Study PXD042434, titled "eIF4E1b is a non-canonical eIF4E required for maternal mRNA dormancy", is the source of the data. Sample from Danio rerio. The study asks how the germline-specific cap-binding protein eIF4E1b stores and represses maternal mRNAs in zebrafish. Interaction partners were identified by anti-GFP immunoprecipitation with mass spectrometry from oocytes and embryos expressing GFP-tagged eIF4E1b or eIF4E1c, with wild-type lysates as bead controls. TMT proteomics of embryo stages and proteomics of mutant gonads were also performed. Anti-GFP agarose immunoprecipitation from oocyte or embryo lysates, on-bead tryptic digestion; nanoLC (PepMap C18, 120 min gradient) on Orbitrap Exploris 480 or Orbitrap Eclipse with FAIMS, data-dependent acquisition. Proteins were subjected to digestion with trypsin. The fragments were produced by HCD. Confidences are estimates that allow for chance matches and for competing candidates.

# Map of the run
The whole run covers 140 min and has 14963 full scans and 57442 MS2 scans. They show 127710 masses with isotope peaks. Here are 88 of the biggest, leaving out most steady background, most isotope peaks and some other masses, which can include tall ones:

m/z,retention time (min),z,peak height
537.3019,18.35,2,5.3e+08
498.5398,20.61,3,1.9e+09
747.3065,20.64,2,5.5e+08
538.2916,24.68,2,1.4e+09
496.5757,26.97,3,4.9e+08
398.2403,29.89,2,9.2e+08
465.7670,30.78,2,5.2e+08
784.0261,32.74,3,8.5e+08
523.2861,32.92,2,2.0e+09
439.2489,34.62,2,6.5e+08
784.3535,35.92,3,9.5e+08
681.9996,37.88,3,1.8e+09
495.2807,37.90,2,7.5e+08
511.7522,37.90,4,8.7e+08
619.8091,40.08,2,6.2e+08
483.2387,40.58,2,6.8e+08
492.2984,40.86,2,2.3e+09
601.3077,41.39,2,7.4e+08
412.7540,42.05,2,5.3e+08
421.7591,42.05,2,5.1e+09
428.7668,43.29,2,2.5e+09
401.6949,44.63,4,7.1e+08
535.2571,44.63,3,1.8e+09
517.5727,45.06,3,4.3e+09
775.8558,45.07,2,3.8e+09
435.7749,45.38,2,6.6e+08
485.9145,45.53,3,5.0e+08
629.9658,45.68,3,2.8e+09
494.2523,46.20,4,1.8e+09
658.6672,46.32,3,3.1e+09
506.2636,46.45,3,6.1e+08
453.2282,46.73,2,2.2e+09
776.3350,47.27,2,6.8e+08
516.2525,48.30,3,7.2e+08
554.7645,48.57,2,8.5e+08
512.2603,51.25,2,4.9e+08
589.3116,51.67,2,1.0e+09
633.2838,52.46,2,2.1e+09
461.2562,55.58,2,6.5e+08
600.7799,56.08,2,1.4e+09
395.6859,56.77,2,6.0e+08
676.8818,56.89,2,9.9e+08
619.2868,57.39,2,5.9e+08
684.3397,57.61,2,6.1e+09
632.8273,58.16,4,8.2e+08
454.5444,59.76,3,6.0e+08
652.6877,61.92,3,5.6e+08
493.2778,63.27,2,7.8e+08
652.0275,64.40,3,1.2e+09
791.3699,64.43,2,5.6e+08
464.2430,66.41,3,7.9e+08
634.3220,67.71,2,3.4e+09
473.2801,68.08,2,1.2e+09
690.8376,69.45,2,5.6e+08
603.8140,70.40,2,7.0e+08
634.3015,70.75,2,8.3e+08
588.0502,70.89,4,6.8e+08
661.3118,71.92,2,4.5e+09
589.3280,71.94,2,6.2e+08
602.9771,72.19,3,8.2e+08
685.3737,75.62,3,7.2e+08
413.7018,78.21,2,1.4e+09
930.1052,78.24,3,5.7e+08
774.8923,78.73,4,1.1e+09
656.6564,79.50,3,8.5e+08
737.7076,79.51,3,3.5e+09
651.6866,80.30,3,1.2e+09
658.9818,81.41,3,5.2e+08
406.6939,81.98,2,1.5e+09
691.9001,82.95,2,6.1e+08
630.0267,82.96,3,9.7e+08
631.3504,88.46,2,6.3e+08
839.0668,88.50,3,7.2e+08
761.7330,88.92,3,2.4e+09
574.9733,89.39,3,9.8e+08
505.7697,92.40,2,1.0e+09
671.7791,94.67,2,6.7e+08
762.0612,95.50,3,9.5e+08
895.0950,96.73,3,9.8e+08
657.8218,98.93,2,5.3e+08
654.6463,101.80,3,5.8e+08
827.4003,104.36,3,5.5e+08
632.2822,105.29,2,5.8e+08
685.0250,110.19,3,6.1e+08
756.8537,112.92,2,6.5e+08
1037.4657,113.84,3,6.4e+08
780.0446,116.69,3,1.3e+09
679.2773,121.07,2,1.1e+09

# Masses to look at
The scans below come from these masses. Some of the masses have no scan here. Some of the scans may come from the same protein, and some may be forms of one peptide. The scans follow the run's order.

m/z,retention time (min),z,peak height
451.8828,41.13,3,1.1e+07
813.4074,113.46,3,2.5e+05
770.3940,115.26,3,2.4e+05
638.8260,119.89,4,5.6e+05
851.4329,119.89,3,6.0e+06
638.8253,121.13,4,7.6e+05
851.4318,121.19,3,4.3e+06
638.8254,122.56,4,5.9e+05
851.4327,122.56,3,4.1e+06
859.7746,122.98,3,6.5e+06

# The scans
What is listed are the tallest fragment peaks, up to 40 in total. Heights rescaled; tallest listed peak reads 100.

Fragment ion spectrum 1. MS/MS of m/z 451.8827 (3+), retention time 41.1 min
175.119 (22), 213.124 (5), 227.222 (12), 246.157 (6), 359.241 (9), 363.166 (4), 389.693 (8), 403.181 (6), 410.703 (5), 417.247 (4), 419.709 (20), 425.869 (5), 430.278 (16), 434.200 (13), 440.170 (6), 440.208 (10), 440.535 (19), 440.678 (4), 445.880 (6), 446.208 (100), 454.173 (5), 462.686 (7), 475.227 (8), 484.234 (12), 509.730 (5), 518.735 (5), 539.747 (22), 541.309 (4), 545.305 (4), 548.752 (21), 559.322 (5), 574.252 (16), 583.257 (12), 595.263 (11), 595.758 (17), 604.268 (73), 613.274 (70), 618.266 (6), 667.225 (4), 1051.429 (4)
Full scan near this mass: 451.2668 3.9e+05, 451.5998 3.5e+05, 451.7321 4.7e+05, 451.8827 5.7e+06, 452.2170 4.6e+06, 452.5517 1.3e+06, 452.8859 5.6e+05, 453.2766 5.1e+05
What it could be:
1. KEEELQEALAR plus a calcium ion in place of two protons (+37.947 Da), site not determined [90%]
Protein: Myosin-9 isoform X1 (myh9b, A0AC58J082)
Explained peaks: 175.119: y1, 246.157: y2, 359.241: y3, 363.166: y6++, 410.703: y7-H2O++, 419.709: y7++, 430.278: y4, 445.880: p-H2O+++, 446.208: p-NH3+++, 454.173: b7-NH3++, 462.686: b7++, 475.227: y8-H2O++, 484.234: y8++, 539.747: y9-H2O++, 548.752: y9++, 604.268: y10-H2O++, 613.274: y10++

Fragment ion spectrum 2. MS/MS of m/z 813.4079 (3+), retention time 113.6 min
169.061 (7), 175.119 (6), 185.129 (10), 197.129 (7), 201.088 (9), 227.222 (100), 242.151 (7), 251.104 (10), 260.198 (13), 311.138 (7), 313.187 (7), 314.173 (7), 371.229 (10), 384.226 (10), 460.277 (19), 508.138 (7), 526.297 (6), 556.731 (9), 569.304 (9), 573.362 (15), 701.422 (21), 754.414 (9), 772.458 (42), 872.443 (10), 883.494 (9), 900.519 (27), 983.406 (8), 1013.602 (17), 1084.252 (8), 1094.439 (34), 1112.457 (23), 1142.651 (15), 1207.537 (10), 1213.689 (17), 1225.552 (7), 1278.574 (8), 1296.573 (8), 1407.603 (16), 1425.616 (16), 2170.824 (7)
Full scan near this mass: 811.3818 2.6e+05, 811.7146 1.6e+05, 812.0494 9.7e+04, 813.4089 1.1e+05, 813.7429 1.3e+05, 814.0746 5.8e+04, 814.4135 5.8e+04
What it could be:
1. EGDSTELHDQIAELQAQIAELK [90%]
Protein: Myosin-9 isoform X1 (myh9b, A0AC58J082)
Explained peaks: 169.061: b2-H2O, 185.129: IA internal, 201.088: AE internal, 242.151: QI internal, 260.198: y2, 313.187: QIA internal, 314.173: IAE internal, 371.229: y3-H2O, 384.226: AQIA internal, 460.277: y4, 556.731: b10++, 573.362: y5, 701.422: y6, 772.458: y7, 883.494: y8-NH3, 900.519: y8, 1013.602: y9, 1094.439: b10-H2O, 1112.457: b10, 1142.651: y10, 1207.537: b11-H2O, 1213.689: y11, 1225.552: b11, 1278.574: b12-H2O, 1296.573: b12, 1407.603: b13-H2O, 1425.616: b13

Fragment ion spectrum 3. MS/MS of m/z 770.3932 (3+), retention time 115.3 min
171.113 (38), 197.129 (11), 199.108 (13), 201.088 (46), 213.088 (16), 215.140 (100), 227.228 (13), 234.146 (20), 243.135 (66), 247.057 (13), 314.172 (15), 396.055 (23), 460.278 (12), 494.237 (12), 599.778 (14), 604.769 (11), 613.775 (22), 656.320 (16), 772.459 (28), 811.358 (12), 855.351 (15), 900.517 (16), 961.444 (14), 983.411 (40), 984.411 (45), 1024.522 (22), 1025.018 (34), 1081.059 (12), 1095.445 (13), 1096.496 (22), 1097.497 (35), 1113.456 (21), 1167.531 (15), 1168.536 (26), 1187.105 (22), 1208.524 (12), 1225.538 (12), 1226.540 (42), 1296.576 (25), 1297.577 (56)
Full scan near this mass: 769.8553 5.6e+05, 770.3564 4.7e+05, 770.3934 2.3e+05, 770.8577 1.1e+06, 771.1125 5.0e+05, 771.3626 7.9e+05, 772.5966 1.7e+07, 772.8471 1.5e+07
Against scan 2, the neutral mass is about 129.04 Da lighter. Shared peaks include scan 2's y4, y7 and y8. Moved by the same mass: that scan's b10 to 983.411 (b9 here), b11 to 1096.496 (b10 here), b12 to 1167.531 (b11 here), b13 to 1296.576 (b12 here).
What it could be:
1. GDSTELHDQIAELQAQIAELK [90%]
Protein: Myosin-9 isoform X1 (myh9b, A0AC58J082)
Explained peaks: 460.278: y4, 772.459: y7, 855.351: b8, 900.517: y8, 983.411: b9, 984.411: b9 13C, 1096.496: b10, 1167.531: b11, 1296.576: b12

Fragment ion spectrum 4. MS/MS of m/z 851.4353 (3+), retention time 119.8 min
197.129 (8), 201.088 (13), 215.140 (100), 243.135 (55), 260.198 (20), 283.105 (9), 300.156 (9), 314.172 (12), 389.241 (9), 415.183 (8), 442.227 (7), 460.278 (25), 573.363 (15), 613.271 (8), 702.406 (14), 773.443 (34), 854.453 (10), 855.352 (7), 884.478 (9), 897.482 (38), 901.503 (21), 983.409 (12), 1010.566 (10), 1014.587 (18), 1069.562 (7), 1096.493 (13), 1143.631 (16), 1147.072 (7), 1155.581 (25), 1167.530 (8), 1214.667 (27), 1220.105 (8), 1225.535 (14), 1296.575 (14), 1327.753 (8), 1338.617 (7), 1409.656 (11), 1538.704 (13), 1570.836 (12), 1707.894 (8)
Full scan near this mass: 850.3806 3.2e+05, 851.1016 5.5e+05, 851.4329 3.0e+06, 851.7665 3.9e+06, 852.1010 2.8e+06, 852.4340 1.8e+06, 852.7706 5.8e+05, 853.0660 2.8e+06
Relative to scan 2, this peptide measures about 114.08 Da heavier. Recurring here: that scan's y2, y4 and y5. Moved by the same mass: that scan's y8 to 1014.587 (y9 here), y11 to 1327.753 (y12 here).
What it could be:
1. LEGDSTELHDQIAELQAQ(deam)IAELK [90%]
Protein: Myosin-9 isoform X1 (myh9b, A0AC58J082)
Explained peaks: 201.088: AE internal, 215.140: a2, 243.135: b2, 260.198: y2, 300.156: b3, 314.172: IAE internal, 389.241: y3, 415.183: b4, 460.278: y4, 573.363: y5, 613.271: b11++, 702.406: y6, 773.443: y7, 854.453: y15++, 884.478: y8-NH3, 901.503: y8, 1014.587: y9, 1069.562: y19++, 1143.631: y10, 1147.072: y21-NH3++, 1155.581: y21++, 1214.667: y11, 1220.105: y22++, 1225.535: b11, 1327.753: y12, 1338.617: b12, 1409.656: b13, 1538.704: b14, 1570.836: y14, 1707.894: y15

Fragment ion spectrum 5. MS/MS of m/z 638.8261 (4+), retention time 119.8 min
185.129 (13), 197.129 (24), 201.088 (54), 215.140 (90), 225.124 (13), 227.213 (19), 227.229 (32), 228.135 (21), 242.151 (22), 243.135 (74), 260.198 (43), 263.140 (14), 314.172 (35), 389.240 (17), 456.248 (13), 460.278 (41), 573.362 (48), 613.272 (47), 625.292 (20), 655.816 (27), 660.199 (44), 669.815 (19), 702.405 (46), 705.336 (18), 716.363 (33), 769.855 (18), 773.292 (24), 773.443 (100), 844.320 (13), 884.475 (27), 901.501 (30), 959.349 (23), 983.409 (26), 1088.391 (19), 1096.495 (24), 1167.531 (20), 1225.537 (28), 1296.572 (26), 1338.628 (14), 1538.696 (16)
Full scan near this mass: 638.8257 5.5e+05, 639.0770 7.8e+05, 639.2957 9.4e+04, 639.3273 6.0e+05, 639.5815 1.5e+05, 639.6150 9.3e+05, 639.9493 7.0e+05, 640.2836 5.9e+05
Same neutral mass as scan 4, at another charge and at about the same time. The peaks in common include scan 4's b14, y2, y3, y4, y5, y6, y7 and y8.
What it could be:
1. LEGDSTELHDQIAELQAQ(deam)IAELK [99%]
Protein: Myosin-9 isoform X1 (myh9b, A0AC58J082)
Explained peaks: 185.129: IA internal, 201.088: AE internal, 215.140: a2, 225.124: b2-H2O, 242.151: QI internal, 243.135: b2, 260.198: y2, 314.172: IAE internal, 389.240: y3, 460.278: y4, 573.362: y5, 613.272: b11++, 669.815: b12++, 702.405: y6, 705.336: b13++, 769.855: b14++, 773.443: y7, 884.475: y8-NH3, 901.501: y8, 1225.537: b11, 1338.628: b12, 1538.696: b14

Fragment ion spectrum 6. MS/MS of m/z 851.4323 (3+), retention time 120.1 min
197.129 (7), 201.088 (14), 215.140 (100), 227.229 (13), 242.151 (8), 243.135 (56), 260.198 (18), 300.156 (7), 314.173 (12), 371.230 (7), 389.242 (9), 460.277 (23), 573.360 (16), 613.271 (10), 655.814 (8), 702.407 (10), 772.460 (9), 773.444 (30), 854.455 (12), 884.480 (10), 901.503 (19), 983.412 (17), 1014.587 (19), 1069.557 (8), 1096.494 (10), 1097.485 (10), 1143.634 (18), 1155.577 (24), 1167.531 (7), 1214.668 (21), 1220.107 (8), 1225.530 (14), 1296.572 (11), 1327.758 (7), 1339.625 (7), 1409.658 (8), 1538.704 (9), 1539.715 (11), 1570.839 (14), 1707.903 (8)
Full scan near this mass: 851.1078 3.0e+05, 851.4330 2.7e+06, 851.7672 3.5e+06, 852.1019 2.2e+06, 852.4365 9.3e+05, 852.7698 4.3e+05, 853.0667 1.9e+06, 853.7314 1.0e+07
The same neutral mass as scan 5, in a different charge state and at about the same time. Recurring here: scan 5's b14, y2, y3, y4, y5, y6, y7 and y8.
What it could be:
1. LEGDSTELHDQIAELQAQ(deam)IAELK [98%]
Protein: Myosin-9 isoform X1 (myh9b, A0AC58J082)
Explained peaks: 201.088: AE internal, 215.140: a2, 242.151: QI internal, 243.135: b2, 260.198: y2, 300.156: b3, 314.173: IAE internal, 371.230: y3-H2O, 389.242: y3, 460.277: y4, 573.360: y5, 613.271: b11++, 702.407: y6, 773.444: y7, 854.455: y15++, 884.480: y8-NH3, 901.503: y8, 1014.587: y9, 1069.557: y19++, 1097.485: b10, 1143.634: y10, 1155.577: y21++, 1214.668: y11, 1220.107: y22++, 1225.530: b11, 1327.758: y12, 1409.658: b13, 1538.704: b14, 1539.715: b14 13C, 1570.839: y14, 1707.903: y15

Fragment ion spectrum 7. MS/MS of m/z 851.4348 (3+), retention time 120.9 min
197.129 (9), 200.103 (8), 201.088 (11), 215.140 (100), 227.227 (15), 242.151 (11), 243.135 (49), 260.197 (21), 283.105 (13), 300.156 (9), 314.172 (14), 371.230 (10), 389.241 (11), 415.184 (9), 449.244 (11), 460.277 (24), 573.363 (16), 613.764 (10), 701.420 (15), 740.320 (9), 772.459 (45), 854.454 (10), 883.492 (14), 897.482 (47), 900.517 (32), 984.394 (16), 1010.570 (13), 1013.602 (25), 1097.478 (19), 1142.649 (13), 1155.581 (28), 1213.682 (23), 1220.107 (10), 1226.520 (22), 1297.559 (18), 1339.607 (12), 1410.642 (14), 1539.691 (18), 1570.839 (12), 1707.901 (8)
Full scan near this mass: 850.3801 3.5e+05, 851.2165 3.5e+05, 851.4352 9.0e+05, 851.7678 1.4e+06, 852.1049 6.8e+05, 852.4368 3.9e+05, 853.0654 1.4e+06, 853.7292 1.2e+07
Same precursor as scan 4. A modification may sit on another residue here, which would move the fragments between the two sites. The peaks in common include scan 4's y3, y4, y5, y14, y15, y15++, y21++ and y22++.
What it could be:
1. LEGDSTELHDQ(deam)IAELQAQIAELK [99%]
Protein: Myosin-9 isoform X1 (myh9b, A0AC58J082)
Explained peaks: 200.103: QA internal, 201.088: AE internal, 215.140: a2, 242.151: LQ internal, 243.135: b2, 260.197: y2, 300.156: b3, 314.172: Q(deam)IA internal, 371.230: y3-H2O, 389.241: y3, 415.184: b4, 460.277: y4, 573.363: y5, 613.764: b11++, 701.420: y6, 772.459: y7, 854.454: y15++, 883.492: y8-NH3, 900.517: y8, 1013.602: y9, 1097.478: b10, 1142.649: y10, 1155.581: y21++, 1213.682: y11, 1220.107: y22++, 1226.520: b11, 1339.607: b12, 1410.642: b13, 1539.691: b14, 1570.839: y14, 1707.901: y15

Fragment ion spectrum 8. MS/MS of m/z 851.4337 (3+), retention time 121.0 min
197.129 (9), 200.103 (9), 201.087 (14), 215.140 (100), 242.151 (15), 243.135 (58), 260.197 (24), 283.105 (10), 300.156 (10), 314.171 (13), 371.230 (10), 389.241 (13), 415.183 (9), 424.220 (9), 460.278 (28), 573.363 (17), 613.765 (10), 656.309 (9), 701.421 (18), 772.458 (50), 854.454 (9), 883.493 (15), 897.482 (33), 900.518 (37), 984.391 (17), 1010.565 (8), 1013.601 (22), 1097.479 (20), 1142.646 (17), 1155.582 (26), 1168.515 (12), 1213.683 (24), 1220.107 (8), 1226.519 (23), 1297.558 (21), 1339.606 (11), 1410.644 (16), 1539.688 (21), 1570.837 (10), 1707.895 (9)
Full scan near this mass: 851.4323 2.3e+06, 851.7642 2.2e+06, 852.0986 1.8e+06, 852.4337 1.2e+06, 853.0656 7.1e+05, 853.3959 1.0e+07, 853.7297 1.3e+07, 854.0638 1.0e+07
The same precursor as scan 7 and at about the same time. The peaks in common include scan 7's y9, y10, y11, y14, y15, y15++, y21++ and y22++.
What it could be:
1. LEGDSTELHDQ(deam)IAELQAQIAELK [99%]
Protein: Myosin-9 isoform X1 (myh9b, A0AC58J082)
Explained peaks: 200.103: QA internal, 201.087: AE internal, 215.140: a2, 242.151: LQ internal, 243.135: b2, 260.197: y2, 300.156: b3, 314.171: Q(deam)IA internal, 371.230: y3-H2O, 389.241: y3, 415.183: b4, 460.278: y4, 573.363: y5, 613.765: b11++, 701.421: y6, 772.458: y7, 854.454: y15++, 883.493: y8-NH3, 900.518: y8, 1013.601: y9, 1097.479: b10, 1142.646: y10, 1155.582: y21++, 1213.683: y11, 1220.107: y22++, 1226.519: b11, 1339.606: b12, 1410.644: b13, 1539.688: b14, 1570.837: y14, 1707.895: y15

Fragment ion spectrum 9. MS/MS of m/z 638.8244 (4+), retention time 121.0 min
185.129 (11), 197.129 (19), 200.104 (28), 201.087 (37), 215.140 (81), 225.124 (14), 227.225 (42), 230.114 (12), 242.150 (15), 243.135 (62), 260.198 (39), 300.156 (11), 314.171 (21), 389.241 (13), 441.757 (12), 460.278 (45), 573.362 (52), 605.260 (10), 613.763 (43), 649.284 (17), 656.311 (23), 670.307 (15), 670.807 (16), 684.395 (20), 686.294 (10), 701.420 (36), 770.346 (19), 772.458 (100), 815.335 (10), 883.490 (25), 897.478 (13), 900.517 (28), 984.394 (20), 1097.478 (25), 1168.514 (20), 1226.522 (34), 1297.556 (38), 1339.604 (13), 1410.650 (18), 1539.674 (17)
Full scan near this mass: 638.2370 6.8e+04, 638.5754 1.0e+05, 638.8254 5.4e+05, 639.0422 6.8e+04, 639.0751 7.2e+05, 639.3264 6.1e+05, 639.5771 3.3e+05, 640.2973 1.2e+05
Same neutral mass as scan 6, at another charge. A modification may sit on another residue here, which would move the fragments between the two sites. Shared peaks include scan 6's b2, b3, b10, y2, y3, y4 and y5.
What it could be:
1. LEGDSTELHDQ(deam)IAELQAQIAELK [95%]
Protein: Myosin-9 isoform X1 (myh9b, A0AC58J082)
Explained peaks: 185.129: IA internal, 200.104: QA internal, 201.087: AE internal, 215.140: a2, 225.124: b2-H2O, 242.150: LQ internal, 243.135: b2, 260.198: y2, 300.156: b3, 314.171: Q(deam)IA internal, 389.241: y3, 441.757: y8-H2O++, 460.278: y4, 573.362: y5, 613.763: b11++, 670.307: b12++, 670.807: b12++ 13C, 684.395: y6-NH3, 701.420: y6, 770.346: b14++, 772.458: y7, 883.490: y8-NH3, 900.517: y8, 1097.478: b10, 1226.522: b11, 1339.604: b12, 1410.650: b13, 1539.674: b14

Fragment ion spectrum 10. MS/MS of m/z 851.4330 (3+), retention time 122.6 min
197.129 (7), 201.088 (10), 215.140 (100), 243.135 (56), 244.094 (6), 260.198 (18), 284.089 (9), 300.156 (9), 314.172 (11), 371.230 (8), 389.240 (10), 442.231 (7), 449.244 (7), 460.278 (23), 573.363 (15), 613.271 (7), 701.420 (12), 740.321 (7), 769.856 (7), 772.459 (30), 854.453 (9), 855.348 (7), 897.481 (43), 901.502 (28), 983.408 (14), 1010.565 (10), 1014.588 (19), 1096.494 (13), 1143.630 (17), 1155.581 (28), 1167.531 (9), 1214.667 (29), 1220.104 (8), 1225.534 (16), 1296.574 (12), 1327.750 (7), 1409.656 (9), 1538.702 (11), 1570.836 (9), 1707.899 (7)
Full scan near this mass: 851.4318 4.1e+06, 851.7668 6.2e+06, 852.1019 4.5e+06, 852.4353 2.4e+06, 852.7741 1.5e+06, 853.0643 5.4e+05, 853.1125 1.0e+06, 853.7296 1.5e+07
The same neutral mass as scan 5, at another charge, but 3 min later. A modification may sit on another residue here, which would move the fragments between the two sites. Recurring here: that scan's b11++, b14, b14++, y2, y3, y4, y5 and y8.
What it could be:
1. LEGDSTELHDQIAELQ(deam)AQIAELK [99%]
Protein: Myosin-9 isoform X1 (myh9b, A0AC58J082)
Explained peaks: 201.088: AE internal, 215.140: a2, 243.135: b2, 244.094: DQ internal, 260.198: y2, 300.156: b3, 314.172: IAE internal, 371.230: y3-H2O, 389.240: y3, 442.231: QIAE internal, 460.278: y4, 573.363: y5, 613.271: b11++, 701.420: y6, 769.856: b14++, 772.459: y7, 854.453: y15++, 901.502: y8, 1014.588: y9, 1143.630: y10, 1155.581: y21++, 1214.667: y11, 1220.104: y22++, 1225.534: b11, 1327.750: y12, 1409.656: b13, 1538.702: b14, 1570.836: y14, 1707.899: y15

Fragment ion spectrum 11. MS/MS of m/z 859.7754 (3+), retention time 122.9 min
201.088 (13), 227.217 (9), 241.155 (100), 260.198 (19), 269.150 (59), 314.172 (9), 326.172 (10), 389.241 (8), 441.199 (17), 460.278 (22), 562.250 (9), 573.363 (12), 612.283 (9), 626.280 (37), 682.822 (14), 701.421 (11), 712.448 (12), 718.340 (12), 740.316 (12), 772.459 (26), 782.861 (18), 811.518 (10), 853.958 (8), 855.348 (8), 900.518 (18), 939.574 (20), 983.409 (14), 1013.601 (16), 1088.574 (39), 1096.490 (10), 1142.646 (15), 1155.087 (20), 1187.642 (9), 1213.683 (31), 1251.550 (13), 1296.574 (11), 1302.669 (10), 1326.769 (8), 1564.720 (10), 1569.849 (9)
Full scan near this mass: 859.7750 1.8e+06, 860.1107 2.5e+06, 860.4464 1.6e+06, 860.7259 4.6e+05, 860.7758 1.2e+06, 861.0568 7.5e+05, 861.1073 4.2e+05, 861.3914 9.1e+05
Against scan 4, the neutral mass is about 25.02 Da heavier. The peaks in common include scan 4's y2, y3, y4 and y5.
What it could be:
1. (+26)-LEGDSTELHDQIAELQAQIAELK [75%]
2. other [25%]
Protein: Myosin-9 isoform X1 (myh9b, A0AC58J082), if the peptide is right
Explained peaks: 201.088: AE internal, 241.155: a2, 260.198: y2, 269.150: b2, 314.172: IAE internal, 326.172: b3, 389.241: y3, 441.199: b4, 460.278: y4, 562.250: b10++, 573.363: y5, 626.280: b11++, 682.822: b12++, 701.421: y6, 718.340: b13++, 740.316: b7-H2O, 772.459: y7, 782.861: b14++, 853.958: y15++, 900.518: y8, 1013.601: y9, 1142.646: y10, 1155.087: y21++, 1213.683: y11, 1251.550: b11, 1326.769: y12, 1564.720: b14, 1569.849: y14

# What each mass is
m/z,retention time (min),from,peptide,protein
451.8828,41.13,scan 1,KEEELQEALAR + a calcium ion in place of two protons (+37.947 Da) (site open),myh9b
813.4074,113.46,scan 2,EGDSTELHDQIAELQAQIAELK,myh9b
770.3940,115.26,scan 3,GDSTELHDQIAELQAQIAELK,myh9b
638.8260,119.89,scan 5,LEGDSTELHDQIAELQAQ(deam)IAELK,myh9b
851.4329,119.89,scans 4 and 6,LEGDSTELHDQIAELQAQ(deam)IAELK,myh9b
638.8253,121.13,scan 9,LEGDSTELHDQ(deam)IAELQAQIAELK,myh9b
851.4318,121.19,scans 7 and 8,LEGDSTELHDQ(deam)IAELQAQIAELK,myh9b
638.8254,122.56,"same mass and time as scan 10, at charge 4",LEGDSTELHDQIAELQ(deam)AQIAELK,myh9b
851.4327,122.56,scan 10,LEGDSTELHDQIAELQ(deam)AQIAELK,myh9b
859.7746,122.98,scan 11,(+26)-LEGDSTELHDQIAELQAQIAELK (uncertain),"myh9b, if the peptide is right"

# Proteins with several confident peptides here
- Scans 1, 2, 3, 4, 5, 6, 7, 8, 9 and 10: 4 peptides of Myosin-9 isoform X1 (myh9b, A0AC58J082). These scans cover residues 1056-1078 and 1084-1094 of its 1960 residues. Scan 11 may belong here too.